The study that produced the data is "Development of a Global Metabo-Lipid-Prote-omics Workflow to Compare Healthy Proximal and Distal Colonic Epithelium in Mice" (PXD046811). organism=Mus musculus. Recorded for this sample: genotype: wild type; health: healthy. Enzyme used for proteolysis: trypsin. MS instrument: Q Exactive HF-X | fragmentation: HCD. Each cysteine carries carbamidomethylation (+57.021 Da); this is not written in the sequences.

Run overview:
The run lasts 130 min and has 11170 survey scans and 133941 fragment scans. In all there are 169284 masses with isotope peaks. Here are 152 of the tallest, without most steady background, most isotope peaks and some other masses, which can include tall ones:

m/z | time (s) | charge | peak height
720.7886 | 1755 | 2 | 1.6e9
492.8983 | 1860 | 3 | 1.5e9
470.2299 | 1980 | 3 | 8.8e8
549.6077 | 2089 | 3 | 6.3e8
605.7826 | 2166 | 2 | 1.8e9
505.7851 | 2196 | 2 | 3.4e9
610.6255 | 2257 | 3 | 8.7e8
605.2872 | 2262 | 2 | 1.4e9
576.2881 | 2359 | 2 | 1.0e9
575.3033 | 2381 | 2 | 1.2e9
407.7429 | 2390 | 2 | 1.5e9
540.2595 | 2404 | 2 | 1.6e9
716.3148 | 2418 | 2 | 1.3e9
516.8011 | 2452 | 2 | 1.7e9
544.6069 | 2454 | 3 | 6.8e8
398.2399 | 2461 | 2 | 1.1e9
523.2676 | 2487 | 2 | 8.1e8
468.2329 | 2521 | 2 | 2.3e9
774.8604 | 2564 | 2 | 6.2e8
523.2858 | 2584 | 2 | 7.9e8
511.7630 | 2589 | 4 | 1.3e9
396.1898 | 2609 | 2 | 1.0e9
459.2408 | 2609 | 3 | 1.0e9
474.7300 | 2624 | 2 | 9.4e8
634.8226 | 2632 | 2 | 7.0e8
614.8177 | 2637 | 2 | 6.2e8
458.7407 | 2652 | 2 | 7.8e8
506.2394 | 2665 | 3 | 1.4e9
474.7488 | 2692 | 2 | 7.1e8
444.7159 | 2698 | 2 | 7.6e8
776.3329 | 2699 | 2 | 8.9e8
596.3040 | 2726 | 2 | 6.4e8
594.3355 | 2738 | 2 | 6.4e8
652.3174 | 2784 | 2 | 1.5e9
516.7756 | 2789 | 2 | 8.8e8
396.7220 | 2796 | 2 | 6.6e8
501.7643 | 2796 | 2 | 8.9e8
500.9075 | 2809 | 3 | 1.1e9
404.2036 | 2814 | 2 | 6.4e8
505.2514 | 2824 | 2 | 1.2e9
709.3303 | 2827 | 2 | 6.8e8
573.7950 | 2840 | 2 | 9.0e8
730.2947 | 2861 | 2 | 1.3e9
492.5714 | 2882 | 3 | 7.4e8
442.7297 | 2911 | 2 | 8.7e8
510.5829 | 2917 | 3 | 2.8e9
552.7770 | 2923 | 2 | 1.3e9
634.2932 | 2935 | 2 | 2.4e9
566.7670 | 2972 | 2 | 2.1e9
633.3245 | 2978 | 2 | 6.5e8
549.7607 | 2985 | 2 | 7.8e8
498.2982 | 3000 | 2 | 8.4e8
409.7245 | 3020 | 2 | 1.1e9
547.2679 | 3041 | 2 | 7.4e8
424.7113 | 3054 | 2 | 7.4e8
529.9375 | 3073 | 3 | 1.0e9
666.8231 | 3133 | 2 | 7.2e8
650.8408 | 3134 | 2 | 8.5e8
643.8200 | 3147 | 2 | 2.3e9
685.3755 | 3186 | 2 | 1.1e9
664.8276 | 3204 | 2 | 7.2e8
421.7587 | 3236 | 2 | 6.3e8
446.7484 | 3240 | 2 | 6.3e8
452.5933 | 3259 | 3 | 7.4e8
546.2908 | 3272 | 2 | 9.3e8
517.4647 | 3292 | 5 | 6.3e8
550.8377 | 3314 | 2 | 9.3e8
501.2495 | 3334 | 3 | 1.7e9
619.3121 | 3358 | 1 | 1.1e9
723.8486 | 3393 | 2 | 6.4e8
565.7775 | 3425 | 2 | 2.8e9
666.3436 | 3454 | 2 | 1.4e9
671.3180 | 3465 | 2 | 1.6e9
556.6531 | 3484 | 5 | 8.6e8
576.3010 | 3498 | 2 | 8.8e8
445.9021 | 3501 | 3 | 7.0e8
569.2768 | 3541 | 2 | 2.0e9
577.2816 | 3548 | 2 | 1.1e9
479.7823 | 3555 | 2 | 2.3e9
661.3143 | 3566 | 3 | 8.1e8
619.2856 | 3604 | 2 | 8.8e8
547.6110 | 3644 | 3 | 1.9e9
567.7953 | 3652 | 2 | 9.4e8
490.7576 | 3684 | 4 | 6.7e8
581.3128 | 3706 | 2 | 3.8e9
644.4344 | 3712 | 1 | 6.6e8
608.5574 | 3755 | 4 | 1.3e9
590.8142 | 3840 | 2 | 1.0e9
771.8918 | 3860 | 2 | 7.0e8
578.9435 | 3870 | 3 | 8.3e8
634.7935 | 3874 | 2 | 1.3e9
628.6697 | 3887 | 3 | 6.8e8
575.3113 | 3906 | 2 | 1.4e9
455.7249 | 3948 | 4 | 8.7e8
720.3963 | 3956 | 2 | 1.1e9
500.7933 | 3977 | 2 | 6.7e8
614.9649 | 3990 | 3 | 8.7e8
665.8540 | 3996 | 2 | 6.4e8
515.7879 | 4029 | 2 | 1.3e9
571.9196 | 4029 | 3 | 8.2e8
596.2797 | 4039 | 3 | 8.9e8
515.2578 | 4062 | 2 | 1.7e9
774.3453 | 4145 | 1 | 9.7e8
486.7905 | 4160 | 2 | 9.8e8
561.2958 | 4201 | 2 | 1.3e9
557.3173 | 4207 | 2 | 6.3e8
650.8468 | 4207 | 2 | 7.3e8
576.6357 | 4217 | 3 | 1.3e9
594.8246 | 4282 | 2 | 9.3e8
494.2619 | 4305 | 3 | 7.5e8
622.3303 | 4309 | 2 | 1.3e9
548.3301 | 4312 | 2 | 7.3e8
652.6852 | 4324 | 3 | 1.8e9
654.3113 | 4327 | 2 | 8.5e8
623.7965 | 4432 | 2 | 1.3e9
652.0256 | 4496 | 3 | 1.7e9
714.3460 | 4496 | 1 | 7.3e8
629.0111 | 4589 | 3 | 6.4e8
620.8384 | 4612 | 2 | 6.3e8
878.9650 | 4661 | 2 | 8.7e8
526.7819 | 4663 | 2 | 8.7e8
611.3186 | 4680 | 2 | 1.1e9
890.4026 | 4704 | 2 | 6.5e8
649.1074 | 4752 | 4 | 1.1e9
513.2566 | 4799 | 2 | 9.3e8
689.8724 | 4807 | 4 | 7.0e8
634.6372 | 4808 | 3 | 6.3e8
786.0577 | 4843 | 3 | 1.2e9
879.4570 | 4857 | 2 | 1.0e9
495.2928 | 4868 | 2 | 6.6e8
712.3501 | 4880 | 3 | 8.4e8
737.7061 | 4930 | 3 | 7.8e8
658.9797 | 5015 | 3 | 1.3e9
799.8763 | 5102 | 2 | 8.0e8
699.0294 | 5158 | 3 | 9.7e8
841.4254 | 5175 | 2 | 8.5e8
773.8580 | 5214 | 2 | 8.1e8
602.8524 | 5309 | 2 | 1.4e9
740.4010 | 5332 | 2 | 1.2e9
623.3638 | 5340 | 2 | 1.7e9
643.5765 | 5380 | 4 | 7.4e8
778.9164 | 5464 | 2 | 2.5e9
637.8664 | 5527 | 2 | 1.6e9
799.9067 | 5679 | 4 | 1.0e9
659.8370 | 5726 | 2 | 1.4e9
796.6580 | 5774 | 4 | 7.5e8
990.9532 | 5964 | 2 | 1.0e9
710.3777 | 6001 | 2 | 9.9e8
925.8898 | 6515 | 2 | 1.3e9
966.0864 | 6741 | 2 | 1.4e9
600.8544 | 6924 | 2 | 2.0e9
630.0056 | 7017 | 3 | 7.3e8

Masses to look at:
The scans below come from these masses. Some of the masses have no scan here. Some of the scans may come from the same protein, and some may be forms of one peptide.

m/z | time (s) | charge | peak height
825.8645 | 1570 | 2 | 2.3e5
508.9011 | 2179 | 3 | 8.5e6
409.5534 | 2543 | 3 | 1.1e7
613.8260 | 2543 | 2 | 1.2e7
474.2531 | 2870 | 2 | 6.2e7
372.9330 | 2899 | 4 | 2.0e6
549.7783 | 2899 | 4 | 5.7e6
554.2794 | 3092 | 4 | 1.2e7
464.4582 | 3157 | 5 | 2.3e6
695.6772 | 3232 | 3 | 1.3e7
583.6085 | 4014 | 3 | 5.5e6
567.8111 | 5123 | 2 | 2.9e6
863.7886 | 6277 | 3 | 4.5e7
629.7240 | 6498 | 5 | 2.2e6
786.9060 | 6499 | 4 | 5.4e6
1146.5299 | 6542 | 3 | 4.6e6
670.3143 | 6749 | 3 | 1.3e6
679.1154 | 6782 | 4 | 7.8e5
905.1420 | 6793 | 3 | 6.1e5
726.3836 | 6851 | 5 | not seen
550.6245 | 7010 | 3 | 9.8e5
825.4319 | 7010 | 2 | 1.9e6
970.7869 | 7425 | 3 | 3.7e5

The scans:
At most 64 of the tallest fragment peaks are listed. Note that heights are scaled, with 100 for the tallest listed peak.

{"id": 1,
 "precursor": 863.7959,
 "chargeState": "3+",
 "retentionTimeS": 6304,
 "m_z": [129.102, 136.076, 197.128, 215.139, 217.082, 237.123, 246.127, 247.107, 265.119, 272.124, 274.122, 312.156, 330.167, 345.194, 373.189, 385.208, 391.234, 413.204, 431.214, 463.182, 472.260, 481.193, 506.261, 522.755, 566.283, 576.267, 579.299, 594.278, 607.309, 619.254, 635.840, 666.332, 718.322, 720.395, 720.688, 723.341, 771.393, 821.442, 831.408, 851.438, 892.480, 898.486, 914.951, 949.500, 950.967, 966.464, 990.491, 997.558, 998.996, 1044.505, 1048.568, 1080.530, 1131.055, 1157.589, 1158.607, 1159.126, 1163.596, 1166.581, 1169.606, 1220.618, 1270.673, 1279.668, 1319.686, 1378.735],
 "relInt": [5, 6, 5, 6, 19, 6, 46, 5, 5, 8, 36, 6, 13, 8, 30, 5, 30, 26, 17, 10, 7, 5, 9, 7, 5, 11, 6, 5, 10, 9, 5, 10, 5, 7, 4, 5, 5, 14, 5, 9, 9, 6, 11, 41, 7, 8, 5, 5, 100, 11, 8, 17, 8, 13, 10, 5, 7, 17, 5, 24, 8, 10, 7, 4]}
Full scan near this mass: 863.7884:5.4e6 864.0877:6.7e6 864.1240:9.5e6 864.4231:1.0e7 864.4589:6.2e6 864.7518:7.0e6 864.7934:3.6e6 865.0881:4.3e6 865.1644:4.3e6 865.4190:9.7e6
Match: CIVVEEGKEILVGDVGATITDPFK (90%)
Protein: Destrin (Dstn, Q9R0P5)
Explained peaks: 129.102 (y1-H2O), 197.128 (internal TI-H2O), 215.139 (internal TI), 217.082 (internal TD), 246.127 (a2), 272.124 (internal VGD), 274.122 (b2), 312.156 (internal ITD-H2O), 330.167 (internal ITD), 345.194 (a3), 373.189 (b3), 385.208 (internal LVGD), 391.234 (y3), 431.214 (internal TITD), 472.260 (b4), 506.261 (y4), 522.755 (b9(2+)), 579.299 (b10(2+)), 607.309 (y5), 635.840 (b11(2+)), 720.395 (y6), 771.393 (b14(2+)), 821.442 (y7), 892.480 (y8), 949.500 (y9), 1044.505 (b9), 1048.568 (y10), 1157.589 (b10), 1163.596 (y11), 1220.618 (y12), 1270.673 (b11), 1319.686 (y13)

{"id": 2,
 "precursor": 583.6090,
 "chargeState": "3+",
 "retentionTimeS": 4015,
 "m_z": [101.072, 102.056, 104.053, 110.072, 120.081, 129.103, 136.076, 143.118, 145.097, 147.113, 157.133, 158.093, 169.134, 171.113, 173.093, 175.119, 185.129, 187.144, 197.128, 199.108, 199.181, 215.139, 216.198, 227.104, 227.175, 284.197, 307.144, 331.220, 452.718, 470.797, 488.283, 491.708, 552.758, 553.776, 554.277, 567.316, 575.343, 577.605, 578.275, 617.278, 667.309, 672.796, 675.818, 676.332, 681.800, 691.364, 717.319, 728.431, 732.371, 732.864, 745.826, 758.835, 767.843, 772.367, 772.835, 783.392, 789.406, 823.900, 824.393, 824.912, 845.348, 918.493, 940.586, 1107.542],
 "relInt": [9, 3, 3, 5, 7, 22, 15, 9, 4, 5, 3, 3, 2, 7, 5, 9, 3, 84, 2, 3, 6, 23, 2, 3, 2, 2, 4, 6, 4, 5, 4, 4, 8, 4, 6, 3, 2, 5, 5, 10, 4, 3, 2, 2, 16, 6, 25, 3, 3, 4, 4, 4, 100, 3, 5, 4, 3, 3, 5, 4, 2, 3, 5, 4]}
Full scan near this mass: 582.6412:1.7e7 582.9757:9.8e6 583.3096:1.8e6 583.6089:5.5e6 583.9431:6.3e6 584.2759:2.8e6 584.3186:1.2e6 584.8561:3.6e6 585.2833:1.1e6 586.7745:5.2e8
Match: TLTAEEAEEEWERR (99%)
Protein: General transcription factor IIF subunit 1 (Gtf2f1, Q3THK3)
Explained peaks: 102.056 (immonium E), 145.097 (internal TA-CO), 158.093 (y1-NH3), 173.093 (internal TA), 175.119 (y1), 187.144 (a2), 197.128 (b2-H2O), 215.139 (b2), 331.220 (y2), 452.718 (y6(2+)), 552.758 (y8(2+)), 577.605 (precursor-H2O(3+)), 617.278 (y9(2+)), 672.796 (y10-H2O(2+)), 681.800 (y10(2+)), 717.319 (y11(2+)), 758.835 (y12-H2O(2+)), 767.843 (y12(2+)), 824.393 (y13(2+))

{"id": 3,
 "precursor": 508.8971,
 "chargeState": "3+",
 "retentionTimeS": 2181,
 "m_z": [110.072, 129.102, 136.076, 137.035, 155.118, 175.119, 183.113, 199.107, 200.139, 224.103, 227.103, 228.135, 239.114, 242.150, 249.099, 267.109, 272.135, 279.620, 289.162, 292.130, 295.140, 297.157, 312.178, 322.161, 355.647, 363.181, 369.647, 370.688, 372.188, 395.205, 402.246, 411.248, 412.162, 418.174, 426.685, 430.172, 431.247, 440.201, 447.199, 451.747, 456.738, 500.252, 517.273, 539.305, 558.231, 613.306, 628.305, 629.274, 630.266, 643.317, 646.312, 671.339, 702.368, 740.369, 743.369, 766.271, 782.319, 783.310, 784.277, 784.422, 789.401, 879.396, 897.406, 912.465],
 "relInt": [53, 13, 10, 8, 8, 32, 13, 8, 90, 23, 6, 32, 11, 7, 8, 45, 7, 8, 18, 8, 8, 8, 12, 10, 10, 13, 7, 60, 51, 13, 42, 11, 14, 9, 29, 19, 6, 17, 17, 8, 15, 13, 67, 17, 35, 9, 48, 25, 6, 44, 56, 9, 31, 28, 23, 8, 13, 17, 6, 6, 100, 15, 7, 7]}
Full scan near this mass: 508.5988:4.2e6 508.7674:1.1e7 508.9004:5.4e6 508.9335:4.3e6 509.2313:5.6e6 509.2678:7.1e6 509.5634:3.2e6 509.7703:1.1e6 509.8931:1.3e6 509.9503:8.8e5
Match: no confident match

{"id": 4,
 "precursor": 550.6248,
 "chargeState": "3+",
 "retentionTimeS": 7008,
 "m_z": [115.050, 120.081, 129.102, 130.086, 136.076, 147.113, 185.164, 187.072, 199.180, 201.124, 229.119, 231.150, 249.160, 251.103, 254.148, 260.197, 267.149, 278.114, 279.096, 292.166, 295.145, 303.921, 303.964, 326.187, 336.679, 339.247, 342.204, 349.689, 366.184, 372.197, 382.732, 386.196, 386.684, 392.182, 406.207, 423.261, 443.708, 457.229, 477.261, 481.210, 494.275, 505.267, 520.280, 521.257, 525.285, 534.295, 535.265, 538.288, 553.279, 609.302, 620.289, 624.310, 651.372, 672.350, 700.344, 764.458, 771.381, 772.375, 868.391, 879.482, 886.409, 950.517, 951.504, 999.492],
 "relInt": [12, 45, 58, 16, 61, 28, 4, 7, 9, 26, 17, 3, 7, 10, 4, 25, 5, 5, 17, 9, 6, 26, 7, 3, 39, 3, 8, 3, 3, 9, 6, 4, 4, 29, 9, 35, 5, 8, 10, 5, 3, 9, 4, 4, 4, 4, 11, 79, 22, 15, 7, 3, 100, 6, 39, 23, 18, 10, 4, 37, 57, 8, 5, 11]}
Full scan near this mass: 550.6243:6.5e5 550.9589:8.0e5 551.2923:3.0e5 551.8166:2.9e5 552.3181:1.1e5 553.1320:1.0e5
Match: GGYKFFADLLDYIK (99%)
Protein: Hypoxanthine-guanine phosphoribosyltransferase (Hprt1, P00493)
Explained peaks: 115.050 (b2), 120.081 (immonium F), 129.102 (y1-H2O), 130.086 (y1-NH3), 136.076 (immonium Y), 147.113 (y1), 187.072 (internal AD), 201.124 (internal DL-CO), 229.119 (internal DL), 251.103 (internal DY-CO), 260.197 (y2), 267.149 (internal FF-CO), 278.114 (b3), 279.096 (internal DY), 292.166 (internal YK), 295.145 (internal FF), 326.187 (y5(2+)), 342.204 (internal DLL), 366.184 (internal FFA), 382.732 (y6(2+)), 386.196 (b7(2+)), 392.182 (internal LDY), 406.207 (b4), 423.261 (y3), 443.708 (b8(2+)), 457.229 (internal DLLD), 481.210 (internal FFAD), 494.275 (internal KFFA), 505.267 (internal LLDY), 520.280 (y4-H2O), 521.257 (y4-NH3), 525.285 (a5), 535.265 (b5-H2O), 538.288 (y4), 553.279 (b5), 651.372 (y5), 672.350 (a6), 700.344 (b6), 764.458 (y6), 771.381 (b7), 868.391 (b8-H2O), 879.482 (y7), 886.409 (b8), 950.517 (y8), 999.492 (b9)

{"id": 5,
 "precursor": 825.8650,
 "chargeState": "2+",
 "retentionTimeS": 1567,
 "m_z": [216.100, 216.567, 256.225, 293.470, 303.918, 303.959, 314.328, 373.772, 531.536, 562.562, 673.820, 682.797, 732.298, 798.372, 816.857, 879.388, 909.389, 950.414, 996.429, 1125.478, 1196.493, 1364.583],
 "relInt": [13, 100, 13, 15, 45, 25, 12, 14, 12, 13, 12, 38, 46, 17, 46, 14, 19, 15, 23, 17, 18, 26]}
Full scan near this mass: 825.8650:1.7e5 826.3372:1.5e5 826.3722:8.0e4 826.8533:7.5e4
Match: QSAPAAESSESTSGEGR (90%)
Protein: Serum response factor-binding protein 1 (Srfbp1, Q9CZ91)
Explained peaks: 216.100 (b2), 682.797 (y14(2+)), 816.857 (precursor-H2O(2+)), 909.389 (y9), 996.429 (y10), 1125.478 (y11), 1196.493 (y12), 1364.583 (y14)

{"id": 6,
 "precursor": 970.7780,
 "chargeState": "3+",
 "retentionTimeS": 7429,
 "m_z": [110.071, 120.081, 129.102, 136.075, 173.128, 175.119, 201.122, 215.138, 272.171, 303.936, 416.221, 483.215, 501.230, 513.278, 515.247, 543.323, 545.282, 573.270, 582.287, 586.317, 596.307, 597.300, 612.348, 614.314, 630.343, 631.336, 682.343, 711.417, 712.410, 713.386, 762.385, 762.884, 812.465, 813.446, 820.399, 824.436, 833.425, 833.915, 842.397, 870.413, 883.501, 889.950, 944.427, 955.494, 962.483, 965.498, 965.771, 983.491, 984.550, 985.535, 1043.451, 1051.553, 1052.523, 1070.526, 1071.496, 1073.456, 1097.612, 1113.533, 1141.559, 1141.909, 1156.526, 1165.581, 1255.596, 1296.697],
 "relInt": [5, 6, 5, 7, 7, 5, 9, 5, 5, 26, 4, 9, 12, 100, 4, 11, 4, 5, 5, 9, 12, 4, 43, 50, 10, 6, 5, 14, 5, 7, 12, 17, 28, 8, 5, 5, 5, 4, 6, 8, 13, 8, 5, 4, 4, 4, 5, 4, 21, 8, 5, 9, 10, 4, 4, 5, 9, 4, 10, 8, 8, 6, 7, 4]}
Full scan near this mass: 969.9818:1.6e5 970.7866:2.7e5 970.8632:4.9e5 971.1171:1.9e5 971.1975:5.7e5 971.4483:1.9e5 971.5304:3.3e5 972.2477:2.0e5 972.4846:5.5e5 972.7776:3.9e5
Match: RSSLWPMTFGLACCAVEMMHMAAPR (90%)
Protein: NADH dehydrogenase [ubiquinone] iron-sulfur protein 7, mitochondrial (Ndufs7, Q9DC70)
Explained peaks: 110.071 (immonium H), 120.081 (immonium F), 175.119 (y1), 272.171 (y2), 545.282 (y5), 582.287 (b10(2+)), 630.343 (b5), 682.343 (y6), 944.427 (y8), 1073.456 (y9)

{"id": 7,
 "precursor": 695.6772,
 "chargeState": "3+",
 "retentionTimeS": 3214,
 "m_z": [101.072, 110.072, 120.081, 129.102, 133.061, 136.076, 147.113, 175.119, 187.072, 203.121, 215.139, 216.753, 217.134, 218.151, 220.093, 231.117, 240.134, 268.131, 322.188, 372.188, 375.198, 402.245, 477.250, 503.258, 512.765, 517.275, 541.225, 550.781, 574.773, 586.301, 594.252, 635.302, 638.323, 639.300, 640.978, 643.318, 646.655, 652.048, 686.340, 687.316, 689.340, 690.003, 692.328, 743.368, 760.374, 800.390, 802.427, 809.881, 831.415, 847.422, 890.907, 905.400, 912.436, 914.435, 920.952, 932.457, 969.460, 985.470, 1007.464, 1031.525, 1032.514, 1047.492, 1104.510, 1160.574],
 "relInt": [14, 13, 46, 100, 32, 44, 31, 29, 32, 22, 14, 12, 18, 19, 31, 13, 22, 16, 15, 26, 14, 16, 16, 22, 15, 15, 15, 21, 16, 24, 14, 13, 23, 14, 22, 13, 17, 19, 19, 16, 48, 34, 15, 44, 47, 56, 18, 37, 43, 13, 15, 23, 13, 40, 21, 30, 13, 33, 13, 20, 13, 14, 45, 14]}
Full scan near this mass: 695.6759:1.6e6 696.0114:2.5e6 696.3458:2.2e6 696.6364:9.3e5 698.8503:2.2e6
Match: FPGIKHEYQANGPEDLNR (99%)
Protein: Destrin (Dstn, Q9R0P5)
Explained peaks: 101.072 (immonium Q), 110.072 (immonium H), 120.081 (immonium F), 136.076 (immonium Y), 175.119 (y1), 217.134 (a2), 372.188 (y6(2+)), 402.245 (y3), 517.275 (y4), 550.781 (b9(2+)), 586.301 (b10(2+)), 643.318 (b11(2+)), 646.655 (y17(3+)), 690.003 (precursor-NH3(3+)), 743.368 (y6), 800.390 (y7), 912.436 (y16-NH3(2+)), 914.435 (y8), 920.952 (y16(2+)), 985.470 (y9)

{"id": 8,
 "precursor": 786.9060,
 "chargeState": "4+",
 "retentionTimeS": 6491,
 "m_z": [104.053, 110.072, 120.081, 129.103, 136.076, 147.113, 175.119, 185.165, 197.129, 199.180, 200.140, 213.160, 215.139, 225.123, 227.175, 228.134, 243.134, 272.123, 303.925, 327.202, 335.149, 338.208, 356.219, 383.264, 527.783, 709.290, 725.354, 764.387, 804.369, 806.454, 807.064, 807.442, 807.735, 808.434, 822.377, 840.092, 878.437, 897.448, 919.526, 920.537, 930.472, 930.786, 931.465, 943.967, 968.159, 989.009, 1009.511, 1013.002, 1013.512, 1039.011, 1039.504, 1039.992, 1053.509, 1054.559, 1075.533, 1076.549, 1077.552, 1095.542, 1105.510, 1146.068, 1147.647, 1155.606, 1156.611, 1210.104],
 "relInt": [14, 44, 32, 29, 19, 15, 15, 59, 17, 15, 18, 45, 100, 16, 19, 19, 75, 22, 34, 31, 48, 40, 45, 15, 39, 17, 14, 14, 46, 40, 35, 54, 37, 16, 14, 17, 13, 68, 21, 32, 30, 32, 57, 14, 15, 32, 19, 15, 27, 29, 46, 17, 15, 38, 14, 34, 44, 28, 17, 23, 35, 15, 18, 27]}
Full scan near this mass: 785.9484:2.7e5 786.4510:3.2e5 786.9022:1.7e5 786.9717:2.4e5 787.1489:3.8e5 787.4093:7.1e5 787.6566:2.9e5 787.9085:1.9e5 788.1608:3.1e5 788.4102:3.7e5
Match: EILVGDVGATITDPFKHFVGMLPEKDCR (90%)
Protein: Destrin (Dstn, Q9R0P5)
Explained peaks: 104.053 (immonium M), 110.072 (immonium H), 120.081 (immonium F), 175.119 (y1), 185.165 (internal LV-CO), 199.180 (internal IL-CO), 213.160 (internal LV), 215.139 (a2), 225.123 (b2-H2O), 227.175 (internal IL), 228.134 (internal VGA), 243.134 (b2), 272.123 (internal VGD), 335.149 (y2), 338.208 (b3-H2O), 356.219 (b3), 383.264 (internal ILVG), 764.387 (y19(3+)), 804.369 (y6), 807.064 (y21(3+)), 840.092 (y22(3+)), 878.437 (y23(3+)), 897.448 (y24(3+)), 930.472 (y25(3+)), 968.159 (y26(3+)), 1039.011 (y17(2+)), 1039.504 (y17(2+) iso1), 1095.542 (y18(2+)), 1105.510 (y9), 1146.068 (y19(2+)), 1210.104 (y21(2+))

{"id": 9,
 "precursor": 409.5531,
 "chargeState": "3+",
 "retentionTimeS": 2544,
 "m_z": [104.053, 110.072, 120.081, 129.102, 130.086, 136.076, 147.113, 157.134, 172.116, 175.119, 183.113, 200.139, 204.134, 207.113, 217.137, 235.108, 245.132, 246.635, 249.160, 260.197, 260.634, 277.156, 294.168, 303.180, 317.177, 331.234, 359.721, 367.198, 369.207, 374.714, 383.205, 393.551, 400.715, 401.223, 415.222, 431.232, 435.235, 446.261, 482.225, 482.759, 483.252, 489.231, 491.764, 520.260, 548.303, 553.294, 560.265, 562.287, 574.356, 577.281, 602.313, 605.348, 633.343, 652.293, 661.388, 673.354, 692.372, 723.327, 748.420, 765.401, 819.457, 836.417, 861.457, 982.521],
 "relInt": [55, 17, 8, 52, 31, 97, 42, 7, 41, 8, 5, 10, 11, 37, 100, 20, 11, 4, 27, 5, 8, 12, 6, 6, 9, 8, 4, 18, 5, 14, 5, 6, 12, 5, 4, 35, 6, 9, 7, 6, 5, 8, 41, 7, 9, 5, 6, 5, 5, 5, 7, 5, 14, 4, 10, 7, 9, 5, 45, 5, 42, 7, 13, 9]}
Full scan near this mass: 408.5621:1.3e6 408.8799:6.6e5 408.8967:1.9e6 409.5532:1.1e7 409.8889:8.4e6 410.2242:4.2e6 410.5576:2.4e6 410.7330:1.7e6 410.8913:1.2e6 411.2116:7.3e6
Match: MIYASSKDAIK (99%)
Protein: Destrin (Dstn, Q9R0P5) (or a close relative)
Explained peaks: 104.053 (immonium M), 129.102 (y1-H2O), 130.086 (y1-NH3), 136.076 (immonium Y), 147.113 (y1), 207.113 (internal YA-CO), 217.137 (a2), 235.108 (internal YA), 245.132 (b2), 249.160 (internal IY-CO), 260.197 (y2), 277.156 (internal IY), 331.234 (y3), 374.714 (y7(2+)), 401.223 (y8-H2O(2+)), 446.261 (y4), 482.759 (y9-H2O(2+)), 483.252 (y9-NH3(2+)), 491.764 (y9(2+)), 548.303 (y10(2+)), 574.356 (y5), 661.388 (y6), 748.420 (y7), 819.457 (y8), 982.521 (y9)
Likely co-fragmented peptide: HRPELIDYGK/3 at m/z 409.89, with 204.134 (y2), 294.168 (b2), 367.198 (y3), 482.225 (y4), 520.260 (b4), 633.343 (b5), 861.457 (b7)

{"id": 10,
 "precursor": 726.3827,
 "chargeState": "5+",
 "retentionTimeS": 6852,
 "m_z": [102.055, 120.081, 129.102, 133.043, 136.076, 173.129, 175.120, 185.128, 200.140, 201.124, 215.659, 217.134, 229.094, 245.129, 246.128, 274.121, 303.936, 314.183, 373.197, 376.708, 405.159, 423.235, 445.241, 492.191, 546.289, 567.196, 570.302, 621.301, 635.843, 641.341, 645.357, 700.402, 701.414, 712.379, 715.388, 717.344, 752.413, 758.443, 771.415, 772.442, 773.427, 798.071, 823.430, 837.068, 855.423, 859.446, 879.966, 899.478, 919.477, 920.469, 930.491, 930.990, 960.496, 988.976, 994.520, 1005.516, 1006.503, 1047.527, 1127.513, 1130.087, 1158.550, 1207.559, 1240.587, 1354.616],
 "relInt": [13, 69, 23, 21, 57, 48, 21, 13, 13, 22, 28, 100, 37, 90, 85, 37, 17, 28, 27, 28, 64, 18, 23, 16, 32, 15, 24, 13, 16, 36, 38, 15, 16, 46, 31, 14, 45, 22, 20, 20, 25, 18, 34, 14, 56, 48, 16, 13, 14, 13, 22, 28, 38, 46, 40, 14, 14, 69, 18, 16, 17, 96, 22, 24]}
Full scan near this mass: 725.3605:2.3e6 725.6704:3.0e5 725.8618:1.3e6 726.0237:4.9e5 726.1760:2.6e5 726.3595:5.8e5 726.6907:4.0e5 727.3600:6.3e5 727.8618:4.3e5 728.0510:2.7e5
Compared with scan 1, this peptide measures about 1038.51 Da heavier. Recurring here: that scan's b2, b3 and b11(2+).
Match: CIVVEEGKEILVGDVGATITDPFKHFVGMLPEK (90%)
Protein: Destrin (Dstn, Q9R0P5)
Explained peaks: 102.055 (immonium E), 120.081 (immonium F), 129.102 (y1-H2O), 133.043 (a1), 246.128 (a2), 274.121 (b2), 373.197 (b3), 570.302 (b10-H2O(2+)), 635.843 (b11(2+)), 715.388 (y12(2+)), 773.427 (y7), 823.430 (y14(2+)), 879.966 (y15(2+)), 930.491 (y16(2+)), 930.990 (y16(2+) iso1), 994.520 (y18(2+)), 1130.087 (y21(2+))

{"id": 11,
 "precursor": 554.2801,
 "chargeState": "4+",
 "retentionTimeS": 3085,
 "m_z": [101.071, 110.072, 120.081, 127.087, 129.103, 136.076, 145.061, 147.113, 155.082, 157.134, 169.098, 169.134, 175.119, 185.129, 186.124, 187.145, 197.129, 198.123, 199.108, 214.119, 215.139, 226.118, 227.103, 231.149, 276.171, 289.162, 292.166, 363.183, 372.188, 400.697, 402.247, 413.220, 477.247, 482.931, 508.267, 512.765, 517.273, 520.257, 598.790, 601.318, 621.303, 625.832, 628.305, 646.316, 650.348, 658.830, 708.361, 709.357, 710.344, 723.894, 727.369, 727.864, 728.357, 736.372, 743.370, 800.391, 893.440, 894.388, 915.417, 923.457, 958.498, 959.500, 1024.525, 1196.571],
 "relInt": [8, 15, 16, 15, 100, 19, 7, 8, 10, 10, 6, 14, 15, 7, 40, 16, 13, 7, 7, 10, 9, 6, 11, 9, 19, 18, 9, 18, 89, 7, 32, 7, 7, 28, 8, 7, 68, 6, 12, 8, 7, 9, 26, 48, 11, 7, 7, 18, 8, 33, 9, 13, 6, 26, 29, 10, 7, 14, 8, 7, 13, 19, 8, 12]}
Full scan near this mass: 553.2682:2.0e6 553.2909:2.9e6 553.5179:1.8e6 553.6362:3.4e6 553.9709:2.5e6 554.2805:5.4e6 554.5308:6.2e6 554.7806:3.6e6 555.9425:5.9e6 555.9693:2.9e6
Against scan 7, the neutral mass is about 129.08 Da heavier. The peaks in common include that scan's y1, y3, y4, y6, y6(2+) and y7.
Match: KFPGIKHEYQAN(deam)GPEDLNR (99%)
Protein: Destrin (Dstn, Q9R0P5)
Explained peaks: 101.071 (immonium Q), 110.072 (immonium H), 120.081 (immonium F), 127.087 (internal PG-CO), 136.076 (immonium Y), 155.082 (internal PG), 175.119 (y1), 199.108 (internal PE-CO), 227.103 (internal PE), 276.171 (b2), 289.162 (y2), 363.183 (y6-H2O(2+)), 372.188 (y6(2+)), 400.697 (y7(2+)), 402.247 (y3), 413.220 (b4-NH3), 517.273 (y4), 628.305 (y5-H2O), 646.316 (y5), 650.348 (b11(2+)), 727.369 (b13-H2O(2+)), 727.864 (b13-NH3(2+)), 736.372 (b13(2+)), 743.370 (y6), 800.391 (y7), 915.417 (y8)

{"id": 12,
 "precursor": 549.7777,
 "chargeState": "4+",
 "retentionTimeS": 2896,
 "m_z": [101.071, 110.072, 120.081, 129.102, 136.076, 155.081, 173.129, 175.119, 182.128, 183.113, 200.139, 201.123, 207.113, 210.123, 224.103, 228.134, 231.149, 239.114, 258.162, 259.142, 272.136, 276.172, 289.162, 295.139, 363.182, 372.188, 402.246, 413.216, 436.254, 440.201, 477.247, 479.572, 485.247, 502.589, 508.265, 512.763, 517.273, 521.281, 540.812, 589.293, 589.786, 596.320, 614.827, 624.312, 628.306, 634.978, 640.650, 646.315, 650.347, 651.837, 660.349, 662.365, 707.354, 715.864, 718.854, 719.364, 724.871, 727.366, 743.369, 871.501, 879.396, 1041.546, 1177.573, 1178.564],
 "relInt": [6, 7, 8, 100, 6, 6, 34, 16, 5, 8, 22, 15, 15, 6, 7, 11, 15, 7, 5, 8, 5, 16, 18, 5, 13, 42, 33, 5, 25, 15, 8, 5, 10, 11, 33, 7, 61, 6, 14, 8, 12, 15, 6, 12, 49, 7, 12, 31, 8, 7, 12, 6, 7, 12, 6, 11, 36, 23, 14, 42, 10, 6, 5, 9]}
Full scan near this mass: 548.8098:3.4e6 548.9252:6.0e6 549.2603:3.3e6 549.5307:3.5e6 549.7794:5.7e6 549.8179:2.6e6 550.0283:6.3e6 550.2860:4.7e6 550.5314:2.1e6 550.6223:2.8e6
Against scan 11, this peptide measures about 18.01 Da lighter. Shared peaks include that scan's b11(2+), y1, y2, y3, y4, y5, y6 and y6(2+). Moved by the same mass, divided by the ion's charge: that scan's b13(2+) to 727.366.
Match: KFPGIKHEYQAN(-nh3)GPEDLNR (70%) or anything else (30%)
Protein: Destrin (Dstn, Q9R0P5), if the peptide is right
Explained peaks: 101.071 (immonium Q), 110.072 (immonium H), 120.081 (immonium F), 136.076 (immonium Y), 155.081 (internal PG), 175.119 (y1), 200.139 (internal LN-CO), 207.113 (b4-NH3(2+)), 228.134 (internal LN), 258.162 (b2-H2O), 259.142 (y4(2+)), 272.136 (y2-NH3), 276.172 (b2), 289.162 (y2), 363.182 (y6-H2O(2+)), 372.188 (y6(2+)), 402.246 (y3), 413.216 (b4-NH3), 440.201 (y8-H2O(2+)), 485.247 (b13(3+)), 517.273 (y4), 614.827 (b10(2+)), 628.306 (y5-H2O), 646.315 (y5), 650.347 (b11(2+)), 662.365 (internal PGIKHE), 718.854 (b13-NH3(2+)), 727.366 (b13(2+)), 743.369 (y6), 879.396 (y8-H2O)

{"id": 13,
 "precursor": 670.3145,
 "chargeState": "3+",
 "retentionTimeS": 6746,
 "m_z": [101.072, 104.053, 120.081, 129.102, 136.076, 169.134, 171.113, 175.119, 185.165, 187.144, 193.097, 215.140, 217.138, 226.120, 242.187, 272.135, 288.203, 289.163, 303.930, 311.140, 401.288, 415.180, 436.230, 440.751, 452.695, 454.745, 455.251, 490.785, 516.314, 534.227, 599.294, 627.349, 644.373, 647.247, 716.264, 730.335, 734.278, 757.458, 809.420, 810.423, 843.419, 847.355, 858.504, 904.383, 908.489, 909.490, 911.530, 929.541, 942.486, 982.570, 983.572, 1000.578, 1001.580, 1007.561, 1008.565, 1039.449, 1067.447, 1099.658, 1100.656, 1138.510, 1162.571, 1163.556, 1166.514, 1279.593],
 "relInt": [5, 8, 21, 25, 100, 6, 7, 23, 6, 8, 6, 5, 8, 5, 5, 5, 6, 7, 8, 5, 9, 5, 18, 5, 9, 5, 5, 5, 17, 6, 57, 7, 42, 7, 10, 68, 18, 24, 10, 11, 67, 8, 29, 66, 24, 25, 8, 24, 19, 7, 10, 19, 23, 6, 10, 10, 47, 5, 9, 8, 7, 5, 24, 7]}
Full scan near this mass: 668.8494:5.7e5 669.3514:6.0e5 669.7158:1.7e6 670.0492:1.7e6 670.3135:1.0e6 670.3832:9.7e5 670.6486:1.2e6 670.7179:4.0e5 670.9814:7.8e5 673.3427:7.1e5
Match: RDDMESLGYVLMYFNR (99%)
Protein: Casein kinase I isoform alpha (Csnk1a1, Q8BK63)
Explained peaks: 104.053 (immonium M), 120.081 (immonium F), 136.076 (immonium Y), 171.113 (internal LG), 175.119 (y1), 272.135 (b2), 289.163 (y2), 311.140 (internal YF), 415.180 (b7-H2O(2+)), 436.230 (y3), 452.695 (b8(2+)), 534.227 (b9(2+)), 599.294 (y4), 647.247 (b5), 716.264 (b6-H2O), 730.335 (y5), 734.278 (b6), 843.419 (y6), 847.355 (b7), 904.383 (b8), 942.486 (y7), 1039.449 (a9), 1067.447 (b9), 1162.571 (y9), 1166.514 (b10), 1279.593 (b11)
Likely co-fragmented peptide: LKQEYFVVAATLQDIIR/3 at m/z 669.71, with 242.187 (b2), 288.203 (y2), 401.288 (y3), 516.314 (y4), 644.373 (y5), 757.458 (y6), 809.420 (b6), 858.504 (y7), 908.489 (b7), 929.541 (y8), 1000.578 (y9), 1007.561 (b8)

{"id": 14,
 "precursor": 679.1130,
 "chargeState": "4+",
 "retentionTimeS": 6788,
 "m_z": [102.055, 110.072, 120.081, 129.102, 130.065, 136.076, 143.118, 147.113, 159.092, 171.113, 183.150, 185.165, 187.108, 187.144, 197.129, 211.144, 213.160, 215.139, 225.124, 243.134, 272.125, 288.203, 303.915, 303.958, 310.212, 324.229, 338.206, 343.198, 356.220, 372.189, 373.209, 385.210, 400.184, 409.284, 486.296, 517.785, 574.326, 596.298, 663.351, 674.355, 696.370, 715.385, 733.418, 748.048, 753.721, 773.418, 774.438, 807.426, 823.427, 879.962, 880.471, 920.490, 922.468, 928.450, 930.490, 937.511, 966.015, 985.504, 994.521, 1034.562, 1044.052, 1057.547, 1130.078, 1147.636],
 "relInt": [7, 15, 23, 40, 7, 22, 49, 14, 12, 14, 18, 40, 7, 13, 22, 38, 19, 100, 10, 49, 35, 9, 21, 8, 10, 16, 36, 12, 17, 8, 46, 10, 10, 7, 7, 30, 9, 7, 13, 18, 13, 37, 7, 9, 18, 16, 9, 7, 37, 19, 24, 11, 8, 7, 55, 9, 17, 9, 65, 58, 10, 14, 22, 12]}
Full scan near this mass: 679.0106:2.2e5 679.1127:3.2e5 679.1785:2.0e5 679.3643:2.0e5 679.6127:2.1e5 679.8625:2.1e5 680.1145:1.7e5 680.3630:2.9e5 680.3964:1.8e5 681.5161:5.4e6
Relative to scan 8, this peptide measures about 431.17 Da lighter. Shared peaks include scan 8's b2 and b3. Moved by the same mass, divided by the ion's charge: that scan's y17(2+) to 823.427 (y14(2+) here), y18(2+) to 879.962 (y15(2+) here), y19(2+) to 930.490 (y16(2+) here), y21(2+) to 994.521 (y18(2+) here), y21(3+) to 663.351 (y18(3+) here).
Match: EILVGDVGATITDPFKHFVGMLPEK (99%)
Protein: Destrin (Dstn, Q9R0P5)
Explained peaks: 102.055 (a1), 110.072 (immonium H), 120.081 (immonium F), 129.102 (y1-H2O), 147.113 (y1), 183.150 (internal LP-CO), 185.165 (internal LV-CO), 187.108 (y3(2+)), 211.144 (internal LP), 213.160 (internal LV), 215.139 (a2), 225.124 (b2-H2O), 243.134 (b2), 272.125 (internal VGD), 338.206 (b3-H2O), 343.198 (internal GATI), 356.220 (b3), 373.209 (y3), 385.210 (internal LVGD), 486.296 (y4), 663.351 (y18(3+)), 674.355 (y6), 696.370 (y19(3+)), 715.385 (y12(2+)), 753.721 (y21(3+)), 773.418 (y7), 823.427 (y14(2+)), 879.962 (y15(2+)), 880.471 (y15(2+) iso1), 920.490 (y8), 930.490 (y16(2+)), 937.511 (b10-H2O), 966.015 (y17(2+)), 985.504 (y18-H2O(2+)), 994.521 (y18(2+)), 1044.052 (y19(2+)), 1057.547 (y9), 1130.078 (y21(2+))

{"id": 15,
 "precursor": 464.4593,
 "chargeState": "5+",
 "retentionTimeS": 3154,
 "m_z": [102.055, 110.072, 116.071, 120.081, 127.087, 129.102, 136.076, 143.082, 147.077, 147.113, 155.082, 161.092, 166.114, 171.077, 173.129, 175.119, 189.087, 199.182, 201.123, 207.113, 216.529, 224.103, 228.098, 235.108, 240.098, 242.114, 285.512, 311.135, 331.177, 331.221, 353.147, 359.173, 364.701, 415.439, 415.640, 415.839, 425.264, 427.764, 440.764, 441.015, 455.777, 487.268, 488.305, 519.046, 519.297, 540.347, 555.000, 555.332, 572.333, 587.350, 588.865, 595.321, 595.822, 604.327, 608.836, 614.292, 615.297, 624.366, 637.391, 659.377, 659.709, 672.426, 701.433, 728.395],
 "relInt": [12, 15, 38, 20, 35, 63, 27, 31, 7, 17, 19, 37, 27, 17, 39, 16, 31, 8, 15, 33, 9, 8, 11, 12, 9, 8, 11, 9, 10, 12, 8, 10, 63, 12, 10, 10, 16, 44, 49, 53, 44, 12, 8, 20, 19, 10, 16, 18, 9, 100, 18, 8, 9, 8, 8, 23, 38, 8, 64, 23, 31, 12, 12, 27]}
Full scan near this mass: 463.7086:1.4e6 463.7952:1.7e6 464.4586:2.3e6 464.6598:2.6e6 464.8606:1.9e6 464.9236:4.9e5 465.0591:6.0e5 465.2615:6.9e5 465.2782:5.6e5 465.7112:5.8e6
Match: STGPSEPGGFKPPPKPVIVDRR (99%)
Protein: Large ribosomal subunit protein bL19m (Mrpl19, Q9D338)
Explained peaks: 102.055 (immonium E), 120.081 (immonium F), 161.092 (a2), 166.114 (y2(2+)), 171.077 (b2-H2O), 175.119 (y1), 189.087 (b2), 224.103 (internal GPS-H2O), 228.098 (b3-H2O), 242.114 (internal GPS), 285.512 (y7(3+)), 331.221 (y2), 359.173 (internal PGGF), 415.439 (y19(5+)), 415.640 (y19(5+) iso1), 415.839 (y19(5+) iso2), 425.264 (y11(3+)), 427.764 (y7(2+)), 487.268 (internal PGGFK), 555.000 (y15(3+)), 555.332 (y15(3+) iso1), 587.350 (y16(3+)), 588.865 (y10(2+)), 637.391 (y11(2+)), 659.377 (y18(3+)), 659.709 (y18(3+) iso1), 701.433 (y12(2+))

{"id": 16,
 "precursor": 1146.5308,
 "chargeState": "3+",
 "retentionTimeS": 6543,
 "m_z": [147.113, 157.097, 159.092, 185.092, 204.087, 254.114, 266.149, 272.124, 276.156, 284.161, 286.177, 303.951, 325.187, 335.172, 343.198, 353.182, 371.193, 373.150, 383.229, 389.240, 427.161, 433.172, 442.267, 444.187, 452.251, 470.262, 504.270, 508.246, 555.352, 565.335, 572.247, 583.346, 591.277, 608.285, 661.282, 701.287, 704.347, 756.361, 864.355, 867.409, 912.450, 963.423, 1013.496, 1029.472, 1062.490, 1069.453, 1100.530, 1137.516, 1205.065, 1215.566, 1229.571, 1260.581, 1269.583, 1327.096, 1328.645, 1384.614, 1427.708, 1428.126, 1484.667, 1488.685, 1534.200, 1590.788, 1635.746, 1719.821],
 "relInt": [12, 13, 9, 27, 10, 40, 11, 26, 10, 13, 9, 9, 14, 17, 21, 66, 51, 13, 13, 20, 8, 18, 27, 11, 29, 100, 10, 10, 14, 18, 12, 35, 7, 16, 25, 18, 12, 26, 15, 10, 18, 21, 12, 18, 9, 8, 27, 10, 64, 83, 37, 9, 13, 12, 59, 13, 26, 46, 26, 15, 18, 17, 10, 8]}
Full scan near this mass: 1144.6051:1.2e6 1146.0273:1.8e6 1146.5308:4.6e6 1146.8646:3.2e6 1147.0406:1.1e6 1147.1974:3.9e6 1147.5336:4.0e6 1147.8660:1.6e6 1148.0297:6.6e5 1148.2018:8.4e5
Match: SPSVVISDDEPGYDLDLFCIPNHYAEDLEK (99%)
Protein: Hypoxanthine-guanine phosphoribosyltransferase (Hprt1, P00493)
Explained peaks: 147.113 (y1), 157.097 (a2), 185.092 (b2), 254.114 (b3-H2O), 266.149 (internal PSV-H2O), 272.124 (b3), 276.156 (y2), 284.161 (internal PSV), 286.177 (internal SVV), 325.187 (internal IPN), 343.198 (a4), 353.182 (b4-H2O), 371.193 (b4), 383.229 (internal PSVV), 389.240 (y3), 433.172 (internal PGYD), 442.267 (a5), 452.251 (b5-H2O), 470.262 (b5), 504.270 (y4), 555.352 (a6), 565.335 (b6-H2O), 583.346 (b6), 608.285 (y10(2+)), 661.282 (internal PGYDLD), 704.347 (y6), 867.409 (y7), 1029.472 (b10), 1205.065 (y20(2+)), 1215.566 (y10), 1260.581 (y21-H2O(2+)), 1269.583 (y21(2+)), 1327.096 (y22(2+)), 1328.645 (y11), 1384.614 (y23(2+)), 1428.126 (y24(2+)), 1484.667 (y25(2+)), 1488.685 (y12), 1534.200 (y26(2+)), 1635.746 (y13)
Likely co-fragmented peptide: WGEAGAEYVVESTGVFTTMEK/2 at m/z 1146.02, with 373.150 (b3), 444.187 (b4), 508.246 (y4), 572.247 (b6), 701.287 (b7), 756.361 (y6), 864.355 (b8), 912.450 (y8), 963.423 (b9), 1013.496 (y9), 1062.490 (b10), 1100.530 (y10), 1229.571 (y11), 1427.708 (y13), 1719.821 (y15)

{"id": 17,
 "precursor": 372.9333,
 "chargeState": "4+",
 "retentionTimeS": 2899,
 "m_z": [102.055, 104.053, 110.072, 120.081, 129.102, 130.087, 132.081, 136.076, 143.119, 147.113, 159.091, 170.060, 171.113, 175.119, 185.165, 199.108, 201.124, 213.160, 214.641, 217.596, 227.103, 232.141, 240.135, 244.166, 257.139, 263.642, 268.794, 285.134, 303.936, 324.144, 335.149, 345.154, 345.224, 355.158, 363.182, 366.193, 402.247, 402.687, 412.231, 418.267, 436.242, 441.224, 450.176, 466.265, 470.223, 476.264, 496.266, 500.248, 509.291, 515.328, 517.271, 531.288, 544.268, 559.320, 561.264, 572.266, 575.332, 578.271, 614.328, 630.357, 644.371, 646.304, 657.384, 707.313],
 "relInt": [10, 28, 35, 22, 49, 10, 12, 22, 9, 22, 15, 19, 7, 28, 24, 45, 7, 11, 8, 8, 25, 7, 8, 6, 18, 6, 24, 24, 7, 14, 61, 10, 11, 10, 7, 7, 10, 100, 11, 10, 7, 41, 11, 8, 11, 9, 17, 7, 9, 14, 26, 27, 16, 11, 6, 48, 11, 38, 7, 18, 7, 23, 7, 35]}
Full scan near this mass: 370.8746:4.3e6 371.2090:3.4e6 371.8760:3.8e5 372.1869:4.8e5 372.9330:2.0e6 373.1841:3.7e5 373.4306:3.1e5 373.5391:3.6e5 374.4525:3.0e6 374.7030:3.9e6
Match: HFVGMLPEKDCR (99%)
Protein: Destrin (Dstn, Q9R0P5)
Explained peaks: 102.055 (immonium E), 104.053 (immonium M), 110.072 (immonium H), 120.081 (immonium F), 175.119 (y1), 199.108 (internal PE-CO), 227.103 (internal PE), 257.139 (a2), 268.794 (y6(3+)), 285.134 (b2), 335.149 (y2), 345.154 (y5-H2O(2+)), 366.193 (b3-H2O), 402.687 (y6(2+)), 441.224 (b4), 450.176 (y3), 470.223 (internal PEKD), 544.268 (a5), 572.266 (b5), 578.271 (y4), 707.313 (y5)

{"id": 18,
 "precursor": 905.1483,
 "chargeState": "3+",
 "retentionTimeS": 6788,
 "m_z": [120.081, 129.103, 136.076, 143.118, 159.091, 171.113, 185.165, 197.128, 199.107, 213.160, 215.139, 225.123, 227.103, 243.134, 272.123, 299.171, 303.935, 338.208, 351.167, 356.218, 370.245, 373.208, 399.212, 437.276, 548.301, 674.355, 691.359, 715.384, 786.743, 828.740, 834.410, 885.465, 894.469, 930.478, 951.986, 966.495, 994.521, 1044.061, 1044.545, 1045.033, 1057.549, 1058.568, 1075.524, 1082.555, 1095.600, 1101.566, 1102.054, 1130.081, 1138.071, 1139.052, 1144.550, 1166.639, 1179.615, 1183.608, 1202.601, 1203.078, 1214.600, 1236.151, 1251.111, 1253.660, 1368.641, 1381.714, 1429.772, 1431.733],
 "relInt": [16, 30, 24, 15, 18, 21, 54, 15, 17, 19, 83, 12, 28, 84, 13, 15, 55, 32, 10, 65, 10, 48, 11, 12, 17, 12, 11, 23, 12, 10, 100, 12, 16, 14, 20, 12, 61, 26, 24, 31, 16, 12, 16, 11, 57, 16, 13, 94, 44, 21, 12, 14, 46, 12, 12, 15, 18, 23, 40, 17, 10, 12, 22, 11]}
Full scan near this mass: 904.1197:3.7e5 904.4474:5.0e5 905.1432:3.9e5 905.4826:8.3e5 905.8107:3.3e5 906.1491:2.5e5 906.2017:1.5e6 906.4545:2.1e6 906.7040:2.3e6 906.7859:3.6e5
The same neutral mass as scan 14, in a different charge state and at about the same time. The peaks in common include scan 14's y3, y6, y9, y12(2+), y16(2+), y18(2+), y19(2+) and y21(2+).
Match: EILVGDVGATITDPFKHFVGMLPEK (99%)
Protein: Destrin (Dstn, Q9R0P5)
Explained peaks: 120.081 (immonium F), 129.103 (y1-H2O), 185.165 (internal LV-CO), 199.107 (internal PE-CO), 213.160 (internal LV), 215.139 (a2), 225.123 (b2-H2O), 227.103 (internal PE), 243.134 (b2), 272.123 (internal VGD), 338.208 (b3-H2O), 356.218 (b3), 373.208 (y3), 437.276 (b4-H2O), 674.355 (y6), 715.384 (y12(2+)), 786.743 (y22(3+)), 930.478 (y16(2+)), 994.521 (y18(2+)), 1044.061 (y19(2+)), 1057.549 (y9), 1101.566 (y20(2+)), 1130.081 (y21(2+)), 1179.615 (y22(2+)), 1236.151 (y23(2+)), 1381.714 (b14), 1429.772 (y12)

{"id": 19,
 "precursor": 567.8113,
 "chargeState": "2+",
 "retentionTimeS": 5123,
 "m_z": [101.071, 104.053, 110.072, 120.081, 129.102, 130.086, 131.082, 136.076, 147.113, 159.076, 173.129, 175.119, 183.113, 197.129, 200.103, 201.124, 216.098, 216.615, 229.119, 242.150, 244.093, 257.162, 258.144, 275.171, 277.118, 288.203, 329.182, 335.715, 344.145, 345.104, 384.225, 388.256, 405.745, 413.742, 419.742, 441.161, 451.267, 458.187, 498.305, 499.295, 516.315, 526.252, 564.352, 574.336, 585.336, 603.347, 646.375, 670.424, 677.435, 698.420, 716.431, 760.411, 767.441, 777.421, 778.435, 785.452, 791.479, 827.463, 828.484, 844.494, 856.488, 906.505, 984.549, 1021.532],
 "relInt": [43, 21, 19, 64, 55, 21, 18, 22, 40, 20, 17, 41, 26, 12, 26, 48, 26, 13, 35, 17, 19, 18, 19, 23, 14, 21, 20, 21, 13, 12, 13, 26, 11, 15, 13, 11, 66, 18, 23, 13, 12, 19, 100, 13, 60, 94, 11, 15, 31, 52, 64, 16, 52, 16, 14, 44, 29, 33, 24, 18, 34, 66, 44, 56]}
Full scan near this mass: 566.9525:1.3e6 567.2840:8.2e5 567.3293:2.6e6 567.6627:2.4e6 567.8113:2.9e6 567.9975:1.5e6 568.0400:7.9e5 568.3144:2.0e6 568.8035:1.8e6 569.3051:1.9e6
Match: LDDNLLYLR (99%)
Protein: Large ribosomal subunit protein bL19m (Mrpl19, Q9D338)
Explained peaks: 136.076 (immonium Y), 175.119 (y1), 201.124 (a2), 229.119 (b2), 288.203 (y2), 344.145 (b3), 345.104 (internal DDN), 441.161 (b4-NH3), 451.267 (y3), 458.187 (b4), 564.352 (y4), 677.435 (y5), 791.479 (y6), 906.505 (y7), 1021.532 (y8)
Likely co-fragmented peptide: IRIDSLSAQLSQLQK/3 at m/z 567.33, with 147.113 (y1), 275.171 (y2), 388.256 (y3), 498.305 (b4), 516.315 (y4), 585.336 (b5), 603.347 (y5), 698.420 (b6), 716.431 (y6), 785.452 (b7), 844.494 (y7), 856.488 (b8), 984.549 (b9)

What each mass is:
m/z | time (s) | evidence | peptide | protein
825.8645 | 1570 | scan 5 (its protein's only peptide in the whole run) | QSAPAAESSESTSGEGR | Srfbp1 (rests on one peptide)
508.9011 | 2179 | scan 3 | unassigned | -
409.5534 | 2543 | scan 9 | MIYASSKDAIK | Dstn (or a close relative)
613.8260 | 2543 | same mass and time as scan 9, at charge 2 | MIYASSKDAIK | Dstn (or a close relative)
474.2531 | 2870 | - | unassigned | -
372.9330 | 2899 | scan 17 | HFVGMLPEKDCR | Dstn
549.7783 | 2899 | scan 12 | KFPGIKHEYQAN(-nh3)GPEDLNR (uncertain) | Dstn, if the peptide is right
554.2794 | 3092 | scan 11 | KFPGIKHEYQAN(deam)GPEDLNR | Dstn
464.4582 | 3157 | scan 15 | STGPSEPGGFKPPPKPVIVDRR | Mrpl19
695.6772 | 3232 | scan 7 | FPGIKHEYQANGPEDLNR | Dstn
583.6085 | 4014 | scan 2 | TLTAEEAEEEWERR | Gtf2f1
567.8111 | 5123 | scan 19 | LDDNLLYLR | Mrpl19
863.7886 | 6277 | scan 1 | CIVVEEGKEILVGDVGATITDPFK | Dstn
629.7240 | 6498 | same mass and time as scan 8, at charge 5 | EILVGDVGATITDPFKHFVGMLPEKDCR | Dstn
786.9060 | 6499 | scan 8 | EILVGDVGATITDPFKHFVGMLPEKDCR | Dstn
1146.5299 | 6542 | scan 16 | SPSVVISDDEPGYDLDLFCIPNHYAEDLEK | Hprt1
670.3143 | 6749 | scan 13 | RDDMESLGYVLMYFNR | Csnk1a1
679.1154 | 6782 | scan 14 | EILVGDVGATITDPFKHFVGMLPEK | Dstn
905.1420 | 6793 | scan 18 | EILVGDVGATITDPFKHFVGMLPEK | Dstn
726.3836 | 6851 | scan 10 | CIVVEEGKEILVGDVGATITDPFKHFVGMLPEK | Dstn
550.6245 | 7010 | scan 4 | GGYKFFADLLDYIK | Hprt1
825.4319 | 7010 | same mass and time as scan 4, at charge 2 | GGYKFFADLLDYIK | Hprt1
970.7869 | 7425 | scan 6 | RSSLWPMTFGLACCAVEMMHMAAPR | Ndufs7

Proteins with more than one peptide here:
- Scans 1, 7, 8, 9, 10, 11, 14, 17 and 18: 8 peptides of Destrin (Dstn, Q9R0P5). These scans cover residues 46-81, 115-125 and 127-145 of its 165 residues. 1 of the peptides could also come from a close relative. Scan 12 may belong here too.
- Scans 4 and 16: 2 peptides of Hypoxanthine-guanine phosphoribosyltransferase (Hprt1, P00493). These scans cover residues 5-34 and 70-83 of its 218 residues.
- Scans 15 and 19: 2 peptides of Large ribosomal subunit protein bL19m (Mrpl19, Q9D338). These scans cover residues 45-66 and 183-191 of its 292 residues.